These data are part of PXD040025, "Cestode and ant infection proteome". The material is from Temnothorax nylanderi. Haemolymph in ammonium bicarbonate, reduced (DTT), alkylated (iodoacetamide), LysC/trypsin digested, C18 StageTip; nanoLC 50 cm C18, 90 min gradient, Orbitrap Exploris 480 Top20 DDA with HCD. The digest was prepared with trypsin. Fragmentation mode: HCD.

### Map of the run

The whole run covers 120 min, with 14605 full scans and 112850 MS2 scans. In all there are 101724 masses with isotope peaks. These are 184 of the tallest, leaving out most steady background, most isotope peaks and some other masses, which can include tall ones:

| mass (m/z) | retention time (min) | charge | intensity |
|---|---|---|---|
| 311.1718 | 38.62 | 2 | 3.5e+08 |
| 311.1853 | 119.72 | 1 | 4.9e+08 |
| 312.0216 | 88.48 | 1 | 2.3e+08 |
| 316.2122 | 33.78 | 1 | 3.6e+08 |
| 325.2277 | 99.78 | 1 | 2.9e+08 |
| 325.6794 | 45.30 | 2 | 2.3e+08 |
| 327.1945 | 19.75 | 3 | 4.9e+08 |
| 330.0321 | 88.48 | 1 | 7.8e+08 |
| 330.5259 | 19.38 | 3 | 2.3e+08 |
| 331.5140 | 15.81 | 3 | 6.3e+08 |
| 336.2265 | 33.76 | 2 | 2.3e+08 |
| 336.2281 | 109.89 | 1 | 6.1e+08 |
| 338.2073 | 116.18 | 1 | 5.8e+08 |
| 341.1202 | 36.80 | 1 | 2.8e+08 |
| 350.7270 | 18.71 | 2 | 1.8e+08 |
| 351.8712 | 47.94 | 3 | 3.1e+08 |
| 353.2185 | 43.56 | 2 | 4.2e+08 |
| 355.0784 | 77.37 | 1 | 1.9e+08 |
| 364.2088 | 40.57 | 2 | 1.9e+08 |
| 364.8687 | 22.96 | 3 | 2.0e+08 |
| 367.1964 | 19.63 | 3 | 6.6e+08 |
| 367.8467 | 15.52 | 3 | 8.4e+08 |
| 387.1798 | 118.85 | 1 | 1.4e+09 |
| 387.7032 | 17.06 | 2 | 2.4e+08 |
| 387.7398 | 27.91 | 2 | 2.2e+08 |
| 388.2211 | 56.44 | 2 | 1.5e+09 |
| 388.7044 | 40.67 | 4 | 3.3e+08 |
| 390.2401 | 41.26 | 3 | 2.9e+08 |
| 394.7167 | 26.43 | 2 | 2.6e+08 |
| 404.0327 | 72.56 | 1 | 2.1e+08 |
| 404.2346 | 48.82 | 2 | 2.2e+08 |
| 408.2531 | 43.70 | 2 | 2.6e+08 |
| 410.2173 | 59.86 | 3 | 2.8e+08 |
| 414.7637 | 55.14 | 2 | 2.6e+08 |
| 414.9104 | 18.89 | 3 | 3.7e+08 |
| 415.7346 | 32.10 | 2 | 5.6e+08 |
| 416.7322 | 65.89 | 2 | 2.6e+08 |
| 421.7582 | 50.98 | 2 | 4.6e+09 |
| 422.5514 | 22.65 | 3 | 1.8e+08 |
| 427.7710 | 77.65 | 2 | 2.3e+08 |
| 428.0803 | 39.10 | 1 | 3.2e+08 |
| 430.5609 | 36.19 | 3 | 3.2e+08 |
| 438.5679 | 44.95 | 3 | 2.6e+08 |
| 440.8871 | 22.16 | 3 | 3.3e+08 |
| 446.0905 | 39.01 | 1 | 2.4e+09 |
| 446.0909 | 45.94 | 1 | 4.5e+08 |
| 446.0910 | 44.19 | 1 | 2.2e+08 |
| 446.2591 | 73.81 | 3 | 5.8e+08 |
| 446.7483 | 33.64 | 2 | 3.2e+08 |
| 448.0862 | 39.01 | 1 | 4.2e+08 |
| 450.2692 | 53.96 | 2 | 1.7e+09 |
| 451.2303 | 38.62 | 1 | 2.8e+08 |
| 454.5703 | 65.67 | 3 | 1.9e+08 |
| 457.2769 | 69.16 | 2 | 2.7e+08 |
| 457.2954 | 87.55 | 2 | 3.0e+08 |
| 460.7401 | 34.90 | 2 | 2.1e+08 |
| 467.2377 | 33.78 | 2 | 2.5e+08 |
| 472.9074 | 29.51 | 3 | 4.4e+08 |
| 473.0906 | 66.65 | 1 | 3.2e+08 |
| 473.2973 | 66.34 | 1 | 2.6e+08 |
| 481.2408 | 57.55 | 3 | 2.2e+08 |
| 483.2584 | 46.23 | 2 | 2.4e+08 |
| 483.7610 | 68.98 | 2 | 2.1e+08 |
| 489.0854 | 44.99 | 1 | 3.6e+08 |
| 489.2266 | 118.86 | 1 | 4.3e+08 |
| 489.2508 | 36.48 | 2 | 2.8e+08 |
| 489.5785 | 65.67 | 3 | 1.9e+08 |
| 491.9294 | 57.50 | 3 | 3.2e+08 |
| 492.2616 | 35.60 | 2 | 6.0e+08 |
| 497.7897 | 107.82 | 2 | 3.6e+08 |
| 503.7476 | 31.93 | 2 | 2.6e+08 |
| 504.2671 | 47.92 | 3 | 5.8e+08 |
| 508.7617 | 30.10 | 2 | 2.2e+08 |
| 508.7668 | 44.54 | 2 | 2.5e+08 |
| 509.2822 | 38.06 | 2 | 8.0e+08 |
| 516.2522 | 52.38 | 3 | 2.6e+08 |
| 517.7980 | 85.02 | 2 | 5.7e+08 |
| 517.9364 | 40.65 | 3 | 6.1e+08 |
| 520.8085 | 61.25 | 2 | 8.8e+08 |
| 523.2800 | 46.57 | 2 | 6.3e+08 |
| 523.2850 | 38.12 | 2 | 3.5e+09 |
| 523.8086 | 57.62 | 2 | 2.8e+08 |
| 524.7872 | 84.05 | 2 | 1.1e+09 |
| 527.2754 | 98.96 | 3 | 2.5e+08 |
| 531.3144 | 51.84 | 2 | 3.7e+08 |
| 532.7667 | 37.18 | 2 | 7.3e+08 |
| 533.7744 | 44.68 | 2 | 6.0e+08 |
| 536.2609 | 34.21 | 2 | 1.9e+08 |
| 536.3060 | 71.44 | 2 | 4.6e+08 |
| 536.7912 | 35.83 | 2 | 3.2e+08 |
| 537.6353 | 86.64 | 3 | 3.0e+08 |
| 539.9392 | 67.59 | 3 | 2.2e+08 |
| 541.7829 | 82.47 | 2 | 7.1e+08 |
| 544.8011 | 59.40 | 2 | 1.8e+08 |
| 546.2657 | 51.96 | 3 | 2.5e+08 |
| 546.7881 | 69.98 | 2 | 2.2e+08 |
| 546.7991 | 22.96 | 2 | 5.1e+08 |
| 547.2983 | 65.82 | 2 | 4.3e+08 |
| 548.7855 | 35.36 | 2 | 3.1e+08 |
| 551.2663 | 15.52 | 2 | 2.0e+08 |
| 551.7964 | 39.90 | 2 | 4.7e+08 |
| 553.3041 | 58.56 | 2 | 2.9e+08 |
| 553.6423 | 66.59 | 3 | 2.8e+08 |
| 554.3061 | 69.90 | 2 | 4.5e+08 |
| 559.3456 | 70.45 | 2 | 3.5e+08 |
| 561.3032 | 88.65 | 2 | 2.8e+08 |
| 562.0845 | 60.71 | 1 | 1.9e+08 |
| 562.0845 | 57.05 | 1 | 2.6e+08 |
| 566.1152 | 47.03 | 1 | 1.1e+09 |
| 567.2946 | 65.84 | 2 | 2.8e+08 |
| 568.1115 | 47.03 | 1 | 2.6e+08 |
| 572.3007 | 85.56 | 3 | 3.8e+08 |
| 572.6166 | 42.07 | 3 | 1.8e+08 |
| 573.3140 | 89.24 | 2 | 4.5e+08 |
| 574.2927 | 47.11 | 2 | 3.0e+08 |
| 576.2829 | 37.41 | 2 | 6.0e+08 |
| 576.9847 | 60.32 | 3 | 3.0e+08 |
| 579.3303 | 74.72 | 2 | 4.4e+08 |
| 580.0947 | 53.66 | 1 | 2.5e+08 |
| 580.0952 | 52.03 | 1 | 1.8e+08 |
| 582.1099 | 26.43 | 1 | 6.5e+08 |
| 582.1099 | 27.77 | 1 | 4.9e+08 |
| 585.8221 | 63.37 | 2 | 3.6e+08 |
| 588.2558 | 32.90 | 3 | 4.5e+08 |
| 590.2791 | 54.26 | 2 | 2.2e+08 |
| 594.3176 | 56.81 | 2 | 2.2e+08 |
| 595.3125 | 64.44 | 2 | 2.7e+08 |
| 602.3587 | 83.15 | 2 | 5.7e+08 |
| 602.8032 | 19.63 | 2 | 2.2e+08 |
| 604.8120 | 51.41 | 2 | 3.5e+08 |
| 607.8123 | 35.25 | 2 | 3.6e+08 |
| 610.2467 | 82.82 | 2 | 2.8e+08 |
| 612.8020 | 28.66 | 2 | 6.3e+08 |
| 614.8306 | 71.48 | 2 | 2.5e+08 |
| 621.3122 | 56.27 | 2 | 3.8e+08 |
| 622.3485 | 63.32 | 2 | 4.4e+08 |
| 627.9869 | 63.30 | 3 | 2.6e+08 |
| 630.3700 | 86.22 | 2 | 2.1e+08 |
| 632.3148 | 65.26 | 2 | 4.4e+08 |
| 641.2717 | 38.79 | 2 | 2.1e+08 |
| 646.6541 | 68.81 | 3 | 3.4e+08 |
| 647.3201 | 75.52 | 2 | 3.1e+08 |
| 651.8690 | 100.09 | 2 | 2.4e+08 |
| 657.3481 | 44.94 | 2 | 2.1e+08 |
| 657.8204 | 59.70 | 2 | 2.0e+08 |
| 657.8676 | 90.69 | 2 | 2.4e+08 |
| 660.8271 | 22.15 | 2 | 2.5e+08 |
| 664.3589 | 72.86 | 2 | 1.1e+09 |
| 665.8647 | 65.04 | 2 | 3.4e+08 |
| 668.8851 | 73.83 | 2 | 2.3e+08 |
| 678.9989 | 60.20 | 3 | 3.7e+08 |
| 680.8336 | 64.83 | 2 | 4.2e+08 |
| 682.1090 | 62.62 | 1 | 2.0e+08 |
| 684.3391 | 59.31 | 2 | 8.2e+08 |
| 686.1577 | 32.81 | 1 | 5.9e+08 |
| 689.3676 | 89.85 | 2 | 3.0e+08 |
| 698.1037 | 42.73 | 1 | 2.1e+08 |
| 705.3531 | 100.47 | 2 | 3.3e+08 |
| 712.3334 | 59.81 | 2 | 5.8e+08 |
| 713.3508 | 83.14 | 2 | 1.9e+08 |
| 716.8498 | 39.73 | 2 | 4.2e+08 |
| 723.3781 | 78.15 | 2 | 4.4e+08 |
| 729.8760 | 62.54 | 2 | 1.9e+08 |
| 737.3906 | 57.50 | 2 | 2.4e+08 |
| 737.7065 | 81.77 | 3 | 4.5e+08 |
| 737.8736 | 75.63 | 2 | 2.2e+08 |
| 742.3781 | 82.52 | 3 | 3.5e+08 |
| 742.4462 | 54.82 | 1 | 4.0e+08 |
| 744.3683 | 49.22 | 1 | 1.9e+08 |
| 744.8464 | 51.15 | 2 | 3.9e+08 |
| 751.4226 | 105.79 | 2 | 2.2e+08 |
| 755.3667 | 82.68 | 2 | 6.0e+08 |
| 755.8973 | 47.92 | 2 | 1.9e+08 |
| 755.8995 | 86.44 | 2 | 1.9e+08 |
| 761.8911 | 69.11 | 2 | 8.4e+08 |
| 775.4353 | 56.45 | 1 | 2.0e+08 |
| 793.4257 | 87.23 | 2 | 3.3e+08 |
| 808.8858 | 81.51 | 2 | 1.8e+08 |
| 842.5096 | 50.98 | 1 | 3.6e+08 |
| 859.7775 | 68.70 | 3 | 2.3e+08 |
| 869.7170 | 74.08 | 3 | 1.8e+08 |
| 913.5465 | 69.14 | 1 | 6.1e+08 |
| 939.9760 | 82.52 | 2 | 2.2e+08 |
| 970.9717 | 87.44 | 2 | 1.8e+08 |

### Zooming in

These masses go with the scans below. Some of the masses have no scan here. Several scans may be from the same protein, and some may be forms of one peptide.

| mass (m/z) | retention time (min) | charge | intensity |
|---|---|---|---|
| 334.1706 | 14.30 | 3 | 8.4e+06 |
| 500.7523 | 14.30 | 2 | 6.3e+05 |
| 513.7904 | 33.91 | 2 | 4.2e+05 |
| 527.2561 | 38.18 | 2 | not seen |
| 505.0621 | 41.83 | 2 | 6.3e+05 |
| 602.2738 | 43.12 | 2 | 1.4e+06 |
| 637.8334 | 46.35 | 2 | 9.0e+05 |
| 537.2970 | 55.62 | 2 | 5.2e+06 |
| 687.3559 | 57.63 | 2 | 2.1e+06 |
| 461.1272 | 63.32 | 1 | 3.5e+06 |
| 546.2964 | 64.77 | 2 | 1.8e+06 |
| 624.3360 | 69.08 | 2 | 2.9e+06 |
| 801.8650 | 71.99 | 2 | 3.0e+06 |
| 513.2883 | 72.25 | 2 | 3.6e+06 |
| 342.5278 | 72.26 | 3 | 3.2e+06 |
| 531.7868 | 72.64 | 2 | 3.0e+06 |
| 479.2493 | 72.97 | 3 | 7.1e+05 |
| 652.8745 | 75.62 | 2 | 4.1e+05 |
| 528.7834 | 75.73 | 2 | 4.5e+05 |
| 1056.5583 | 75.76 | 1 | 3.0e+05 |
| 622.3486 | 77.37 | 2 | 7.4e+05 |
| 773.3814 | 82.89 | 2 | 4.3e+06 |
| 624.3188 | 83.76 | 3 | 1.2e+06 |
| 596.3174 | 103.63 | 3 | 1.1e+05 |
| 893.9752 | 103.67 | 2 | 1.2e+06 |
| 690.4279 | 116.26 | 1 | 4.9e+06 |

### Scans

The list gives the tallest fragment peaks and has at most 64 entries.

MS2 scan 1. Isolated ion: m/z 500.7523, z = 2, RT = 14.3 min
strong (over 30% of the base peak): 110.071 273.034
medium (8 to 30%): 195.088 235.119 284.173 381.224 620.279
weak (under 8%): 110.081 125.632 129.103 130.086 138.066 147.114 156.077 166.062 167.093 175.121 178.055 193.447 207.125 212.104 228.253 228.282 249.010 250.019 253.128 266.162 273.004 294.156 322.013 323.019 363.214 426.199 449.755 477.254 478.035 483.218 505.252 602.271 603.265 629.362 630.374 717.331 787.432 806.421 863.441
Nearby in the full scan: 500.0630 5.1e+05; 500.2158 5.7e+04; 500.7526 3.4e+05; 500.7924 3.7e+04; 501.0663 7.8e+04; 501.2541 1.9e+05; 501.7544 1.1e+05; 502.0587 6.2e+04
Assigned peaks: immonium H (110.071) | y1-H2O (129.103) | y1-NH3 (130.086) | y1 (147.114) | a2 (167.093) | b2 (195.088) | b5(2+) (253.128) | y2-H2O (266.162) | y2 (284.173) | y3-H2O (363.214) | y3 (381.224) | internal-PNVD (426.199) | a5 (477.254) | b5 (505.252) | b6-H2O (602.271) | b6 (620.279) | b7 (717.331) | y7 (806.421) | y8 (863.441)
What it could be:
- HGPNVDPHK (confident)
From: 2-oxoglutarate and iron-dependent oxygenase JMJD4 (DBV15_00147, A0A4S2KDC2, Temnothorax longispinosus)

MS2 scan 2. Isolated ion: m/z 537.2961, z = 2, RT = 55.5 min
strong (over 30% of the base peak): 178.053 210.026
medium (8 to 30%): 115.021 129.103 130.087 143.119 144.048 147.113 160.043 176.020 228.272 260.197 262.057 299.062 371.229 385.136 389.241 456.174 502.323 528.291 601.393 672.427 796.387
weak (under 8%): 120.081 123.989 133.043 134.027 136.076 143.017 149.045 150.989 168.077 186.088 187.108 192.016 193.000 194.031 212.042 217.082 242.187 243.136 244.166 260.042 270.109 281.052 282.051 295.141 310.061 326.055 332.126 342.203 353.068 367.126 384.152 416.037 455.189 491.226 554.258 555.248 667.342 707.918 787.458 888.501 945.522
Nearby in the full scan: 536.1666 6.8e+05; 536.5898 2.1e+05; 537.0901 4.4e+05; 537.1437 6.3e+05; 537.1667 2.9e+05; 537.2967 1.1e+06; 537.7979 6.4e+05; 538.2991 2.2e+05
Assigned peaks: y1-H2O (129.103) | y1-NH3 (130.087) | y1 (147.113) | b2-H2O (168.077) | b2 (186.088) | y2-H2O (242.187) | y2 (260.197) | b3-NH3 (270.109) | internal-VIE (342.203) | y3-H2O (371.229) | b4-H2O (384.152) | b4-NH3 (385.136) | y3 (389.241) | b5-H2O (455.189) | b5-NH3 (456.174) | y4 (502.323) | parent-H2O(2+) (528.291) | b6-H2O (554.258) | b6-NH3 (555.248) | y5 (601.393) | b7-H2O (667.342) | y6 (672.427) | y7 (787.458) | b8-H2O (796.387) | y8 (888.501) | y9 (945.522)
What it could be:
- QGTDAVIEIK (confident)
From: Ecdysteroid-regulated 16 kDa protein (LOC112464419, A0A6J1R216, Temnothorax curvispinosus)

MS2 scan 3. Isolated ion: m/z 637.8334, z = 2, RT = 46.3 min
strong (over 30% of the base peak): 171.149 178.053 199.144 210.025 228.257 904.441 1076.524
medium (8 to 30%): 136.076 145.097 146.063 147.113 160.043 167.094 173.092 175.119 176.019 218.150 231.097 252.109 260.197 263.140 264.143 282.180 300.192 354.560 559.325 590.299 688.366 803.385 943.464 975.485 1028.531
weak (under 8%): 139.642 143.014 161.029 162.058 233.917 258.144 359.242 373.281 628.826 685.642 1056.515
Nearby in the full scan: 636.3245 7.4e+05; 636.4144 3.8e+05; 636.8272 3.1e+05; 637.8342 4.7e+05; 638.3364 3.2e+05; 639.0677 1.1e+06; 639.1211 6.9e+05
Assigned peaks: internal-TA-CO (145.097) | a2 (171.149) | internal-TA (173.092) | y1 (175.119) | b2 (199.144) | b3-H2O (282.180) | b3 (300.192) | y3 (359.242) | y5 (559.325) | parent-H2O(2+) (628.826) | y6 (688.366) | y7 (803.385) | y8 (904.441) | y9 (975.485) | y10 (1076.524)
What it could be:
- VVTATDEAELAR (confident)
From: Eukaryotic translation initiation factor 2 subunit 1 (LOC112463614, A0A6J1QTM5, Temnothorax curvispinosus)

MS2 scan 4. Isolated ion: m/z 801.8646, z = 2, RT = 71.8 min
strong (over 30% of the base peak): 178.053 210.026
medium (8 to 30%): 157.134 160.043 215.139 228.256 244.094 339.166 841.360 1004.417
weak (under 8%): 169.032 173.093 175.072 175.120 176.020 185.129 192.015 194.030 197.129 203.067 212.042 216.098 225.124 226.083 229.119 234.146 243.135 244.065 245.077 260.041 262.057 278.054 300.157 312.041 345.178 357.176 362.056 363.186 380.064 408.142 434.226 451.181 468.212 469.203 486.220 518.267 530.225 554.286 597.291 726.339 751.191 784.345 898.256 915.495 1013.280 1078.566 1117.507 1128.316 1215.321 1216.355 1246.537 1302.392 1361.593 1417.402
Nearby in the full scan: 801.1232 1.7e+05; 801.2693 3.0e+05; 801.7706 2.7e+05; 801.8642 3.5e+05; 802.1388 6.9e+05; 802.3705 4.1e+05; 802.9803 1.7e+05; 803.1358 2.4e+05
Assigned peaks: a2 (215.139) | b2-H2O (225.124) | y2 (234.146) | b2 (243.135) | b3-H2O (339.166) | y3-H2O (345.178) | b3 (357.176) | y3 (363.186) | internal-YDE (408.142) | y4 (434.226) | internal-YAES (451.181) | b4-H2O (468.212) | b4 (486.220) | y5 (597.291) | y6 (726.339) | y7 (841.360) | y8 (1004.417) | y9 (1117.507) | y10 (1246.537)
What it could be:
- ELNELYDEYAESK (confident)
From: 2-oxoglutarate and iron-dependent oxygenase JMJD4 (DBV15_00147, A0A4S2KDC2, Temnothorax longispinosus)

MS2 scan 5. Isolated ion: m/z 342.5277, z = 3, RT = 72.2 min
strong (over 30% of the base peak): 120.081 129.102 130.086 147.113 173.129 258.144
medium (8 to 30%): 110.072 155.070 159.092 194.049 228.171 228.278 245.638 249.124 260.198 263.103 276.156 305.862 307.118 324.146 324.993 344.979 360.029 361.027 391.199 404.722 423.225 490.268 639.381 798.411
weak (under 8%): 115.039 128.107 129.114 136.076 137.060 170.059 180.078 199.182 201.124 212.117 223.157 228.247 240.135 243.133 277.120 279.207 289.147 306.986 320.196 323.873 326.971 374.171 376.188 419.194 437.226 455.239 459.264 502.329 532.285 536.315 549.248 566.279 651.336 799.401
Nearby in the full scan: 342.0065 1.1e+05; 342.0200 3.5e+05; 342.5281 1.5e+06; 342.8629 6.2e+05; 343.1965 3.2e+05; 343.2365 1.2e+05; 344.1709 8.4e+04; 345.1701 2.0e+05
Assigned peaks: immonium F (120.081) | y1-H2O (129.102) | y1-NH3 (130.086) | y1 (147.113) | y3(2+) (212.117) | b2 (228.171) | b4(2+) (245.638) | internal-FE-CO (249.124) | y2-H2O (258.144) | internal-FD (263.103) | y2 (276.156) | internal-FE (277.120) | internal-FDL (376.188) | internal-KFD (391.199) | y3 (423.225) | y7-NH3(2+) (455.239) | b4 (490.268) | y4 (536.315) | y5 (651.336) | y6 (798.411)
What it could be:
- VKFDLFEK (confident)
From: 2-oxoglutarate and iron-dependent oxygenase JMJD4 (DBV15_00147, A0A4S2KDC2, Temnothorax longispinosus)

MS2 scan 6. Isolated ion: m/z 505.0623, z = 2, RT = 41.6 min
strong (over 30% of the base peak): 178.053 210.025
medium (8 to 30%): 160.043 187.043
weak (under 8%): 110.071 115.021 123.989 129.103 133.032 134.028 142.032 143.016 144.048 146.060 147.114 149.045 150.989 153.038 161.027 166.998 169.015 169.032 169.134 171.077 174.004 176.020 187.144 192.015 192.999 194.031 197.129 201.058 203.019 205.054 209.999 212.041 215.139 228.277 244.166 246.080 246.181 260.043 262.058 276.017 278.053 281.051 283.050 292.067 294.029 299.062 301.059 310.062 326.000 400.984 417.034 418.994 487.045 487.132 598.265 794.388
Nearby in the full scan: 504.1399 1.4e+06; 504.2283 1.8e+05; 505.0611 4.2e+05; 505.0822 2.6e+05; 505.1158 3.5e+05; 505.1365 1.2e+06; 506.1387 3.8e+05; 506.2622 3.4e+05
Assigned peaks: -
What it could be: no confident match

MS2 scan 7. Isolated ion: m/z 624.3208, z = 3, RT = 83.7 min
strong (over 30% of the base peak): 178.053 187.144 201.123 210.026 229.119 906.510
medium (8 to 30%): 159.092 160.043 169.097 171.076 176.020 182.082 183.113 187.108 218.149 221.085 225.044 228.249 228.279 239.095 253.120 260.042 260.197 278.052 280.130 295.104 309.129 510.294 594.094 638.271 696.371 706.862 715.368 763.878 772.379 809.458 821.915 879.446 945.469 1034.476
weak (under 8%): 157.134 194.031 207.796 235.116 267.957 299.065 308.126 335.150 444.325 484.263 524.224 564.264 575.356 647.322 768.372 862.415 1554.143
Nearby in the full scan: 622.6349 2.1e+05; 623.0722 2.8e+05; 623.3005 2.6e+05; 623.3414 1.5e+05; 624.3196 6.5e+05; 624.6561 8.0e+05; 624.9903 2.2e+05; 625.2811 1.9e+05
Assigned peaks: immonium W (159.092) | a2 (201.123) | b2 (229.119) | y2 (260.197) | y4 (510.294) | internal-PLWSY (647.322) | y5 (696.371) | y12-NH3(2+) (706.862) | y12(2+) (715.368) | y13-NH3(2+) (763.878) | y13(2+) (772.379) | y6 (809.458) | y14(2+) (821.915) | y15(2+) (879.446) | y7 (906.510)
What it could be:
- IDVNGNNTHPLWSYLK (confident)
From: 2-oxoglutarate and iron-dependent oxygenase JMJD4 (DBV15_00147, A0A4S2KDC2, Temnothorax longispinosus)

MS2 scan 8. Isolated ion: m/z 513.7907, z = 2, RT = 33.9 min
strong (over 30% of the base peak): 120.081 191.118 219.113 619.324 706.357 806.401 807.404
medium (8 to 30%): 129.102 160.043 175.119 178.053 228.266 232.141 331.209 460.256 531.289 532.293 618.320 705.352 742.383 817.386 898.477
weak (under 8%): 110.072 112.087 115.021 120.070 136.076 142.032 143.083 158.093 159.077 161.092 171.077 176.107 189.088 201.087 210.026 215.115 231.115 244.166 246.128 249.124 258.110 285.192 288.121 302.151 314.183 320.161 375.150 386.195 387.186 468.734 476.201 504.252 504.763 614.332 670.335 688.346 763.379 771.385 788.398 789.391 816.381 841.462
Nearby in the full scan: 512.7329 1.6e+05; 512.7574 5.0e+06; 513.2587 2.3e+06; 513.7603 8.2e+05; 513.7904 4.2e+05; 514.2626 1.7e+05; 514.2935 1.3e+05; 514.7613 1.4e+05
Assigned peaks: immonium R-NH3 (112.087) | immonium Y (136.076) | y1-NH3 (158.093) | y1 (175.119) | b3 (285.192) | y4 (614.332) | y5 (742.383) | y6 (841.462) | y7 (898.477)
What it could be:
- KGVQYIYR (probable)
From: Ecdysteroid-regulated 16 kDa protein (LOC112464419, A0A6J1R216, Temnothorax curvispinosus)
Likely co-fragmented peptide: AFTSSAEVGR (2+), giving b2 (219.113) | y2 (232.141) | b3 (320.161) | y3 (331.209) | y5 (531.289) | y6 (618.320) | y7 (705.352) | y8 (806.401)

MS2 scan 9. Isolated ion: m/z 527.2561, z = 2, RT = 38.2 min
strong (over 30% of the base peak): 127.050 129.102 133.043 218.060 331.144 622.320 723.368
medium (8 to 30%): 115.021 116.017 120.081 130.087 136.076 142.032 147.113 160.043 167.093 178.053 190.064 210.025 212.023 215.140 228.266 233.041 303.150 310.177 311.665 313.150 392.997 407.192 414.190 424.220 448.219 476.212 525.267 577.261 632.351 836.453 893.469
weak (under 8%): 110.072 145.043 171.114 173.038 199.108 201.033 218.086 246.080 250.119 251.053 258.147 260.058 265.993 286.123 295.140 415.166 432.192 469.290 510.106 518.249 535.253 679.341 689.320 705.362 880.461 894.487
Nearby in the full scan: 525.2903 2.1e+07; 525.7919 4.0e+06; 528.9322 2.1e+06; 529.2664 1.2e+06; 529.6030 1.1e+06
Assigned peaks: y1-H2O (129.102) | y1-NH3 (130.087) | a1 (133.043) | immonium Y (136.076) | y1 (147.113) | internal-GL (171.114) | a2 (190.064) | internal-TP (199.108) | internal-LT (215.140) | b2 (218.060) | internal-PTN-H2O (295.140) | a3 (303.150) | y2 (310.177) | y5(2+) (311.665) | internal-PTN (313.150) | b3 (331.144) | y3-NH3 (407.192) | y3 (424.220) | b4 (432.192) | internal-PTNY (476.212) | parent-H2O(2+) (518.249) | y4 (525.267) | y5 (622.320) | y6-H2O (705.362) | y6 (723.368) | y7 (836.453) | y8 (893.469)
What it could be:
- C(cam)GLTPTNYK (confident)
From: 2-oxoglutarate and iron-dependent oxygenase JMJD4 (DBV15_00147, A0A4S2KDC2, Temnothorax longispinosus)

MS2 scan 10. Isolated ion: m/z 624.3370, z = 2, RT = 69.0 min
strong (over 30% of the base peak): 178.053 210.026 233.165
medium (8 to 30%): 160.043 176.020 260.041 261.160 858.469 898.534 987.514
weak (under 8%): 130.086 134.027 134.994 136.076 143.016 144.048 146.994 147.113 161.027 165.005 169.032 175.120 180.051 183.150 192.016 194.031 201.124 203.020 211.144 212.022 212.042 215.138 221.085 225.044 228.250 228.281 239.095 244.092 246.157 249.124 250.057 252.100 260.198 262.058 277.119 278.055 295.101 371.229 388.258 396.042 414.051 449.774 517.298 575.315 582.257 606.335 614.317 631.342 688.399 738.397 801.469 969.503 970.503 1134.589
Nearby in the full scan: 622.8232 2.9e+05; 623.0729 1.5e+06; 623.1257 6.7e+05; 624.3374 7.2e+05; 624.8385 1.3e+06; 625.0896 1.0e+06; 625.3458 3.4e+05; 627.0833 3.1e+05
Assigned peaks: y1-NH3 (130.086) | y1 (147.113) | a2 (233.165) | internal-EGG (244.092) | y2 (260.198) | b2 (261.160) | y3-NH3 (371.229) | y3 (388.258) | y4 (517.298) | y5-NH3 (614.317) | y5 (631.342) | y8 (858.469) | y9-H2O (969.503) | y9-H2O+i (970.503) | y9 (987.514) | y10 (1134.589)
What it could be:
- LFEGGLNEQLK (confident)
From: Troponin T, skeletal muscle isoform X2 (LOC112460956, A0A6J1QH82, Temnothorax curvispinosus)

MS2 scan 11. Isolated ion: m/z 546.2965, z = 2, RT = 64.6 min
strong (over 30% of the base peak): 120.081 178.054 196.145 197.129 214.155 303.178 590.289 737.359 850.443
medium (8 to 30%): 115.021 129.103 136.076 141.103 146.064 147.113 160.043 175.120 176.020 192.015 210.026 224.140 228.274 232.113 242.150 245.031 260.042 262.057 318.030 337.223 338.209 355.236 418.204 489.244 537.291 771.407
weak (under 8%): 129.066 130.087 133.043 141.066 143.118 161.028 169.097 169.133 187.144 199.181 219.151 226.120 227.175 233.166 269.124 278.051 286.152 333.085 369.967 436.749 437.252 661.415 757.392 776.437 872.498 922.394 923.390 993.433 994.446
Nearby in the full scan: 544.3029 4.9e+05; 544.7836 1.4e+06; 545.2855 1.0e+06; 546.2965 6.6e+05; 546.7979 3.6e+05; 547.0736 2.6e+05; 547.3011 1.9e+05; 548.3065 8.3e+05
Assigned peaks: -
What it could be: not identified

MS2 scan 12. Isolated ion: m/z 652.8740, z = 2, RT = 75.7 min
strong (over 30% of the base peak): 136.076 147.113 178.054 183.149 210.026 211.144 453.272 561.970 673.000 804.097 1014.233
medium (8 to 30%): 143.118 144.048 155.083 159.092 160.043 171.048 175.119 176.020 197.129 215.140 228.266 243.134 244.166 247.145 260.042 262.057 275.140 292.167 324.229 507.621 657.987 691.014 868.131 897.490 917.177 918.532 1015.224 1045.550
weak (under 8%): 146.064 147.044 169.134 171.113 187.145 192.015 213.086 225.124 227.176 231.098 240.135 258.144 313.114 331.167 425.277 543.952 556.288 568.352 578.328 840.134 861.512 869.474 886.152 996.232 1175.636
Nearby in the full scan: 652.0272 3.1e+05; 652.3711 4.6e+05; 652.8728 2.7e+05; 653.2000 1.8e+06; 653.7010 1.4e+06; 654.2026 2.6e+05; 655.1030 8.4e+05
Assigned peaks: y1 (147.113) | b2-H2O (240.135) | b2 (258.144) | y5 (578.328) | y8 (861.512) | b9 (897.490) | y9 (918.532) | y11 (1175.636)
What it could be:
- KEQGGLLGNFIK isolated at M+1 (likely)
From: 2-oxoglutarate and iron-dependent oxygenase JMJD4 (DBV15_00147, A0A4S2KDC2, Temnothorax longispinosus), if the peptide is right

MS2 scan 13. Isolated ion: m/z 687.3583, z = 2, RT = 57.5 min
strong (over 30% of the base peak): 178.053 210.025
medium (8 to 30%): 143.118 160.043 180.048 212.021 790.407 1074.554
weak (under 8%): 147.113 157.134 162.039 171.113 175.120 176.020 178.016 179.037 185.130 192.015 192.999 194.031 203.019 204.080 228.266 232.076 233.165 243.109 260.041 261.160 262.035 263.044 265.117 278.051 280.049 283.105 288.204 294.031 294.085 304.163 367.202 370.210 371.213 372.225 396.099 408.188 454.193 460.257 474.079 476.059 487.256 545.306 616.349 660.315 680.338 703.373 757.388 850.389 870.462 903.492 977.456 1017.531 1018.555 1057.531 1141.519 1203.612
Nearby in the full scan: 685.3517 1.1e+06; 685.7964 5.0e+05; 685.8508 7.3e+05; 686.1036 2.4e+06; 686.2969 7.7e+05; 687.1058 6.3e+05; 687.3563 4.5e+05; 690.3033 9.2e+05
Assigned peaks: a2 (143.118) | b2 (171.113) | y1 (175.120) | y2 (304.163) | b5-NH3 (454.193) | y4 (545.306) | y5 (616.349) | y6 (703.373) | y7 (790.407) | y8 (903.492) | y9 (1017.531) | y10-NH3 (1057.531) | y10 (1074.554) | y11 (1203.612)
What it could be:
- GLEGNLSSAQLER (confident)
From: Troponin T, skeletal muscle isoform X2 (LOC112460956, A0A6J1QH82, Temnothorax curvispinosus)

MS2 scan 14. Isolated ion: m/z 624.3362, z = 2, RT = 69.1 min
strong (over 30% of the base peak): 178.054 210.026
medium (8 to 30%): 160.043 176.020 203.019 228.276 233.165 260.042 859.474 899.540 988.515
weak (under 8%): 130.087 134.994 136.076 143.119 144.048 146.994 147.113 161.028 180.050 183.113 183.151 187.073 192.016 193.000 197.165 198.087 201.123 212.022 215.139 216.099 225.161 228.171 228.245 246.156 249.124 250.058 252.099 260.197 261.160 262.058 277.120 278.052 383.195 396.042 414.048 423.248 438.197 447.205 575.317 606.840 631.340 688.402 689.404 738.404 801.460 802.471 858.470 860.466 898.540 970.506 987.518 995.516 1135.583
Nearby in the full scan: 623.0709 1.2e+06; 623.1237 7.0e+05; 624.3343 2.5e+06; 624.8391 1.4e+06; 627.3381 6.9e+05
Same precursor as scan 10 and at about the same time. The peaks in common include that scan's b2, y1, y2, y5, y8 and y9.
Assigned peaks: y1-NH3 (130.087) | y1 (147.113) | a2 (233.165) | y2 (260.197) | b2 (261.160) | y5 (631.340) | y7 (801.460) | y8 (858.470) | y9 (987.518)
What it could be:
- LFEGGLNEQLK (probable)
From: Troponin T, skeletal muscle isoform X2 (LOC112460956, A0A6J1QH82, Temnothorax curvispinosus)

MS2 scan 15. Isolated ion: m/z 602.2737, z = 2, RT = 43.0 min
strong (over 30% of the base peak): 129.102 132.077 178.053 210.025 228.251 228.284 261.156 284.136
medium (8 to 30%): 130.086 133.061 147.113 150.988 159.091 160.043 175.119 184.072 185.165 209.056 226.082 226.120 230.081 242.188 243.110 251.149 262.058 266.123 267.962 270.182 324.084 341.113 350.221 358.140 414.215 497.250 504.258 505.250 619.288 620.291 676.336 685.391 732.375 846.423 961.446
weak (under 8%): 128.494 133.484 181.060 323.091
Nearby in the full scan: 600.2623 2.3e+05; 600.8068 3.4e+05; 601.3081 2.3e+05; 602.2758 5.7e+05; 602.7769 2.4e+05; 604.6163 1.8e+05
Assigned peaks: y1-H2O (129.102) | y1-NH3 (130.086) | y1 (147.113) | immonium W (159.091) | b2-NH3 (226.082) | b2 (243.110) | y2 (261.156) | b3-NH3 (341.113) | b3 (358.140) | y4 (504.258) | y5 (619.288) | y6 (732.375) | y7 (846.423) | y8 (961.446)
What it could be:
- NQDNLDGWNK (confident)
From: UMP-CMP kinase (LOC112468598, A0A6J1RFS4, Temnothorax curvispinosus)

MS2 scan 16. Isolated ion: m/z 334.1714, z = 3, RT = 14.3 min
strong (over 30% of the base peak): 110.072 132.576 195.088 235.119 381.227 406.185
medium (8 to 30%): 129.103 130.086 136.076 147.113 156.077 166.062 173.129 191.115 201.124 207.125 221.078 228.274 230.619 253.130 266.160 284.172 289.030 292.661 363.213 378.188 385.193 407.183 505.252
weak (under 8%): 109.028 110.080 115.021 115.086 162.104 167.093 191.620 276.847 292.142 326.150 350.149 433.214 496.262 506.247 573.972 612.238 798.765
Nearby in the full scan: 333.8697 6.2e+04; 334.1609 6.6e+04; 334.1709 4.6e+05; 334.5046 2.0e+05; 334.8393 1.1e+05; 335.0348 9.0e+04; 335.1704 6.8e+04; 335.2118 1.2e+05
Same neutral mass as scan 1, at another charge and at about the same time. Shared peaks include that scan's b2, b5, b5(2+), y1, y2 and y3.
Assigned peaks: immonium H (110.072) | y1-H2O (129.103) | y1-NH3 (130.086) | y1 (147.113) | a2 (167.093) | y3(2+) (191.115) | b2 (195.088) | internal-PH-CO (207.125) | internal-PH (235.119) | b5(2+) (253.130) | y2-H2O (266.160) | y2 (284.172) | b3 (292.142) | y3-H2O (363.213) | a4 (378.188) | y3 (381.227) | b4 (406.185) | b5 (505.252)
What it could be:
- HGPNVDPHK (confident)
From: 2-oxoglutarate and iron-dependent oxygenase JMJD4 (DBV15_00147, A0A4S2KDC2, Temnothorax longispinosus)

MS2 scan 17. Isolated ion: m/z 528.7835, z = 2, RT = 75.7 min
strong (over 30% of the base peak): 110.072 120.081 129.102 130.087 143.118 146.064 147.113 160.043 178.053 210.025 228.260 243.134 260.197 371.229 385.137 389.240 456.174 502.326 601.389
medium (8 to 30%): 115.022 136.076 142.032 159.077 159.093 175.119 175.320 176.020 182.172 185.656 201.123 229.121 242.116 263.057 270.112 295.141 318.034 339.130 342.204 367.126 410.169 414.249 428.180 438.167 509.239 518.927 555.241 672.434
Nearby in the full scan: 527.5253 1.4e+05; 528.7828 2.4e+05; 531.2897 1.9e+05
Relative to scan 2, the neutral mass is about 17.03 Da lighter. Shared peaks include that scan's y1, y2, y3, y4, y5 and y6.
Assigned peaks: y1-H2O (129.102) | y1-NH3 (130.087) | y1 (147.113) | internal-GT (159.077) | a3 (242.116) | internal-IE (243.134) | y2 (260.197) | b3 (270.112) | internal-VIE (342.204) | b4-H2O (367.126) | y3-H2O (371.229) | b4 (385.137) | y3 (389.240) | a5 (428.180) | b5-H2O (438.167) | b5 (456.174) | y4 (502.326) | b6 (555.241) | y5 (601.389) | y6 (672.434)
What it could be:
- (pyro)-QGTDAVIEIK (confident)
From: Ecdysteroid-regulated 16 kDa protein (LOC112464419, A0A6J1R216, Temnothorax curvispinosus)

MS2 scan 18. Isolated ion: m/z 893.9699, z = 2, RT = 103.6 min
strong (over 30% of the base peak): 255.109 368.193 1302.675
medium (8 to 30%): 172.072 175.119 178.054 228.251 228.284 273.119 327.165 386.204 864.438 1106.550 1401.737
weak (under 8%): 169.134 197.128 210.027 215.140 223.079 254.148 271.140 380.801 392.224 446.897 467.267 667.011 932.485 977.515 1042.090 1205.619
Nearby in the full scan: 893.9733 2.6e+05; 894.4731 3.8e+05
Assigned peaks: internal-VP-CO (169.134) | b2 (172.072) | y1 (175.119) | internal-VP (197.128) | internal-TI (215.140) | b3-H2O (255.109) | b3 (273.119) | b4-H2O (368.193) | b4 (386.204) | b5-H2O (467.267) | y7 (864.438) | y8 (977.515) | y9 (1106.550) | y10 (1205.619) | y11 (1302.675) | y12 (1401.737)
What it could be:
- NGTIVPVEITC(cam)SLIDR (confident)
From: UMP-CMP kinase (LOC112468598, A0A6J1RFS4, Temnothorax curvispinosus)

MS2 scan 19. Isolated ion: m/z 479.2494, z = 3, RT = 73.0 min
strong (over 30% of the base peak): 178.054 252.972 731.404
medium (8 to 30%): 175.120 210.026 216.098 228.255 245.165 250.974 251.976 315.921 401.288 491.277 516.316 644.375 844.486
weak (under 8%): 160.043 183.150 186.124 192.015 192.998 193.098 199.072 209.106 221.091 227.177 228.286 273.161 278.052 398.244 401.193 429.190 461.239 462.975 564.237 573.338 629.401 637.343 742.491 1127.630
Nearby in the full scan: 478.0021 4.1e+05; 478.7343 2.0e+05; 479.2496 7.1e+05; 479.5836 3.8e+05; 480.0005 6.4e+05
Assigned peaks: y1 (175.120) | a2 (193.098) | internal-SAG (216.098) | b2 (221.091) | y3 (401.288) | internal-GYAH (429.190) | y9(2+) (491.277) | y4 (516.316) | y5 (573.338) | y6 (644.375) | y7 (731.404) | y8 (844.486)
What it could be:
- YGYAHLSAGDLLR (confident)
From: UMP-CMP kinase (LOC112468598, A0A6J1RFS4, Temnothorax curvispinosus)

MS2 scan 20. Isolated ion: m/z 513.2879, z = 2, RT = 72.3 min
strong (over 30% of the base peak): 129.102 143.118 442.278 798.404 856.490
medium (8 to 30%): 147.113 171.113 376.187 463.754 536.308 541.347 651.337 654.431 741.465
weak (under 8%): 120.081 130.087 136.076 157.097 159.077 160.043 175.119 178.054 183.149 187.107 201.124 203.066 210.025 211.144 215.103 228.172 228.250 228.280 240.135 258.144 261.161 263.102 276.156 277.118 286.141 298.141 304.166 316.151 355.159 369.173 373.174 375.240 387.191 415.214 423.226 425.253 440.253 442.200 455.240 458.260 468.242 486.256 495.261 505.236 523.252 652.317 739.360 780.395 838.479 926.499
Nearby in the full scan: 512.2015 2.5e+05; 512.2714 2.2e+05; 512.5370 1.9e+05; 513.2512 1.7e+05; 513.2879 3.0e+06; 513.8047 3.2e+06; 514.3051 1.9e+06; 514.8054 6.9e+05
Same neutral mass as scan 5, in a different charge state and at about the same time. Shared peaks include that scan's b2, y1, y2, y3, y4, y5 and y6.
Assigned peaks: immonium F (120.081) | y1-H2O (129.102) | y1-NH3 (130.087) | y1 (147.113) | b2-NH3 (211.144) | b2 (228.172) | y2-H2O (258.144) | y2 (276.156) | b3 (375.240) | internal-FDL (376.187) | y3 (423.226) | y7-NH3(2+) (455.240) | y7(2+) (463.754) | internal-FDLF (523.252) | y4 (536.308) | y5 (651.337) | y6-H2O (780.395) | y6 (798.404) | y7 (926.499)
What it could be:
- VKFDLFEK (confident)
From: 2-oxoglutarate and iron-dependent oxygenase JMJD4 (DBV15_00147, A0A4S2KDC2, Temnothorax longispinosus)
Likely co-fragmented peptide: AVDSLVPIGR (2+), giving b2 (171.113) | y1 (175.119) | b3 (286.141) | b4 (373.174) | y4 (442.278) | b5 (486.256) | y5 (541.347) | y6 (654.431) | y7 (741.465) | y8 (856.490)

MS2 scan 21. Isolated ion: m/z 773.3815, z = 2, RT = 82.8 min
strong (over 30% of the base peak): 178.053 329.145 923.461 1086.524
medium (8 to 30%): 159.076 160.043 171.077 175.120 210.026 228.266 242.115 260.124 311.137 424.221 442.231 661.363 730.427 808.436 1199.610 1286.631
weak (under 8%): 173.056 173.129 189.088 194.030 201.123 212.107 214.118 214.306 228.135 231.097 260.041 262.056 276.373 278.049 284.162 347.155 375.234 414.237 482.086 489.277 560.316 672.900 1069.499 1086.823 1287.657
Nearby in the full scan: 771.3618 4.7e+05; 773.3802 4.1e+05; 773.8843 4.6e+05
Assigned peaks: b2 (159.076) | internal-TS-H2O (171.077) | internal-SI-CO (173.129) | y1 (175.120) | internal-TS (189.088) | internal-SI (201.123) | b3-H2O (242.115) | b3 (260.124) | b4-H2O (329.145) | b4 (347.155) | y3 (375.234) | b5-H2O (442.231) | y4 (489.277) | y5 (560.316) | y6 (661.363) | y7 (808.436) | y8 (923.461) | y9-NH3 (1069.499) | y9 (1086.524) | y10 (1199.610) | y11 (1286.631)
What it could be:
- SATSIYDFTANSIR (confident)
From: 2-oxoglutarate and iron-dependent oxygenase JMJD4 (DBV15_00147, A0A4S2KDC2, Temnothorax longispinosus)

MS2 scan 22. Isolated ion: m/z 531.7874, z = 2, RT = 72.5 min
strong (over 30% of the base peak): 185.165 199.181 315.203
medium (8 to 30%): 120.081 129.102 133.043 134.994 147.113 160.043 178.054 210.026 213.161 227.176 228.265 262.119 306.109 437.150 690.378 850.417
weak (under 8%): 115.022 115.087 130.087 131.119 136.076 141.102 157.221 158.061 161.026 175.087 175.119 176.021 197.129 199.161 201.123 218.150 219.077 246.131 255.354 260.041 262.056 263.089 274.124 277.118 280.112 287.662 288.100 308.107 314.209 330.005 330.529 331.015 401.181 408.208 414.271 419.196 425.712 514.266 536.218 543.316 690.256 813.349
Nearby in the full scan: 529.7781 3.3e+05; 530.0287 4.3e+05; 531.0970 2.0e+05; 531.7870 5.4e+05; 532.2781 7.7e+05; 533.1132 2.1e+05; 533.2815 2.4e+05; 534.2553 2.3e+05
Assigned peaks: immonium F (120.081) | y1-H2O (129.102) | y1-NH3 (130.087) | immonium C(cam) (133.043) | y1 (147.113) | a2 (185.165) | y2-NH3 (201.123) | b2 (213.161) | y2 (218.150) | y3 (315.203) | y4 (414.271) | y7(2+) (425.712) | internal-C(cam)FE (437.150) | internal-C(cam)FEV (536.218) | y5 (543.316) | y6 (690.378) | y7 (850.417)
What it could be:
- VIC(cam)FEVPAK (confident)
From: Ecdysteroid-regulated 16 kDa protein (LOC112464419, A0A6J1R216, Temnothorax curvispinosus)

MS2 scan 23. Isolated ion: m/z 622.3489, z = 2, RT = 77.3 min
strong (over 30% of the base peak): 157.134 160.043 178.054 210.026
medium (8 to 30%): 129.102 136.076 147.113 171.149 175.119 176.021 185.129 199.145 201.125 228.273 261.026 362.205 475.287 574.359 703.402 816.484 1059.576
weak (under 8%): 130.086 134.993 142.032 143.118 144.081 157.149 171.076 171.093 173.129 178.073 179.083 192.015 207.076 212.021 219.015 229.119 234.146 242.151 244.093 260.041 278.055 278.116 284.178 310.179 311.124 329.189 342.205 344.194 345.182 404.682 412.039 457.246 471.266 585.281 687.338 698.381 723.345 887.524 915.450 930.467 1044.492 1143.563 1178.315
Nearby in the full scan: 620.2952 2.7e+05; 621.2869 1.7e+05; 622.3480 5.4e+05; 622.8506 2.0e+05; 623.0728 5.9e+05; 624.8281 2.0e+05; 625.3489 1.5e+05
Assigned peaks: y1-H2O (129.102) | y1-NH3 (130.086) | y1 (147.113) | a2 (157.134) | b2 (185.129) | y2 (234.146) | b3 (242.151) | internal-GDA (244.093) | internal-IEV (342.205) | y3-H2O (344.194) | y3-NH3 (345.182) | y3 (362.205) | y4 (475.287) | y5 (574.359) | y6 (703.402) | y7 (816.484) | y8 (887.524) | y10 (1059.576)
What it could be:
- ALGDAIEVIQSK (confident)
From: Eukaryotic translation initiation factor 2 subunit 1 (LOC112463614, A0A6J1QTM5, Temnothorax curvispinosus)

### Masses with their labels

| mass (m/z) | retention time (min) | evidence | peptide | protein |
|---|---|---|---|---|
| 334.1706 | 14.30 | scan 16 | HGPNVDPHK | 2-oxoglutarate and iron-dependent oxygenase JMJD4 (A0A4S2KDC2) |
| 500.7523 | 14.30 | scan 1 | HGPNVDPHK | 2-oxoglutarate and iron-dependent oxygenase JMJD4 (A0A4S2KDC2) |
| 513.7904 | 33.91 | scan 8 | KGVQYIYR | Ecdysteroid-regulated 16 kDa protein (A0A6J1R216) |
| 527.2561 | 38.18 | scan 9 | C(cam)GLTPTNYK | 2-oxoglutarate and iron-dependent oxygenase JMJD4 (A0A4S2KDC2) |
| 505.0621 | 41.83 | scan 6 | unassigned | - |
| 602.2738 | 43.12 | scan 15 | NQDNLDGWNK | UMP-CMP kinase (A0A6J1RFS4) |
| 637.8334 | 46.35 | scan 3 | VVTATDEAELAR | Eukaryotic translation initiation factor 2 subunit 1 (A0A6J1QTM5) |
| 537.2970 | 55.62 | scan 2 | QGTDAVIEIK | Ecdysteroid-regulated 16 kDa protein (A0A6J1R216) |
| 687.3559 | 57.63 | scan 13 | GLEGNLSSAQLER | Troponin T, skeletal muscle isoform X2 (A0A6J1QH82) |
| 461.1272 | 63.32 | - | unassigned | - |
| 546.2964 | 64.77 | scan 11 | unassigned | - |
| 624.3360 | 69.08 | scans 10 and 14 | LFEGGLNEQLK | Troponin T, skeletal muscle isoform X2 (A0A6J1QH82) |
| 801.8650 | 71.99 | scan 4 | ELNELYDEYAESK | 2-oxoglutarate and iron-dependent oxygenase JMJD4 (A0A4S2KDC2) |
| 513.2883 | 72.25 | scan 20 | VKFDLFEK | 2-oxoglutarate and iron-dependent oxygenase JMJD4 (A0A4S2KDC2) |
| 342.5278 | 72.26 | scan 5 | VKFDLFEK | 2-oxoglutarate and iron-dependent oxygenase JMJD4 (A0A4S2KDC2) |
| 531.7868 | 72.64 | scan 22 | VIC(cam)FEVPAK | Ecdysteroid-regulated 16 kDa protein (A0A6J1R216) |
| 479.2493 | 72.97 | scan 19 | YGYAHLSAGDLLR | UMP-CMP kinase (A0A6J1RFS4) |
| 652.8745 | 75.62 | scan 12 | KEQGGLLGNFIK isolated at M+1 (uncertain) | 2-oxoglutarate and iron-dependent oxygenase JMJD4 (A0A4S2KDC2), if the peptide is right |
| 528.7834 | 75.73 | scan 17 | (pyro)-QGTDAVIEIK | Ecdysteroid-regulated 16 kDa protein (A0A6J1R216) |
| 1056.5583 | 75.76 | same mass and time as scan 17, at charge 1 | (pyro)-QGTDAVIEIK | Ecdysteroid-regulated 16 kDa protein (A0A6J1R216) |
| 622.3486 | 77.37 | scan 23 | ALGDAIEVIQSK | Eukaryotic translation initiation factor 2 subunit 1 (A0A6J1QTM5) |
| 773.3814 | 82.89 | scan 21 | SATSIYDFTANSIR | 2-oxoglutarate and iron-dependent oxygenase JMJD4 (A0A4S2KDC2) |
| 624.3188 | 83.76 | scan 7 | IDVNGNNTHPLWSYLK | 2-oxoglutarate and iron-dependent oxygenase JMJD4 (A0A4S2KDC2) |
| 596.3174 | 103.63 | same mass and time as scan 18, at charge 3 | NGTIVPVEITC(cam)SLIDR | UMP-CMP kinase (A0A6J1RFS4) |
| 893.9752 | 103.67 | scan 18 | NGTIVPVEITC(cam)SLIDR | UMP-CMP kinase (A0A6J1RFS4) |
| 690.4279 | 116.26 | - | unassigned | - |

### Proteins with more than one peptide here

- Scans 1, 4, 5, 7, 9, 16, 20 and 21: 6 peptides of 2-oxoglutarate and iron-dependent oxygenase JMJD4 (DBV15_00147, A0A4S2KDC2, Temnothorax longispinosus). These scans cover residues 1033-1046, 1069-1090, 1122-1145 and 1175-1183 of its 3052 residues. Scan 12 may belong here too.
- Scans 2, 8, 17 and 22: 3 peptides of Ecdysteroid-regulated 16 kDa protein (LOC112464419, A0A6J1R216, Temnothorax curvispinosus). These scans cover residues 50-59, 110-117 and 144-152 of its 155 residues.
- Scans 3 and 23: 2 peptides of Eukaryotic translation initiation factor 2 subunit 1 (LOC112463614, A0A6J1QTM5, Temnothorax curvispinosus). These scans cover residues 249-260 and 276-287 of its 347 residues.
- Scans 10, 13 and 14: 2 peptides of Troponin T, skeletal muscle isoform X2 (LOC112460956, A0A6J1QH82, Temnothorax curvispinosus). These scans cover residues 138-150 and 268-278 of its 378 residues.
- Scans 15, 18 and 19: 3 peptides of UMP-CMP kinase (LOC112468598, A0A6J1RFS4, Temnothorax curvispinosus). These scans cover residues 47-59, 79-94 and 114-123 of its 215 residues.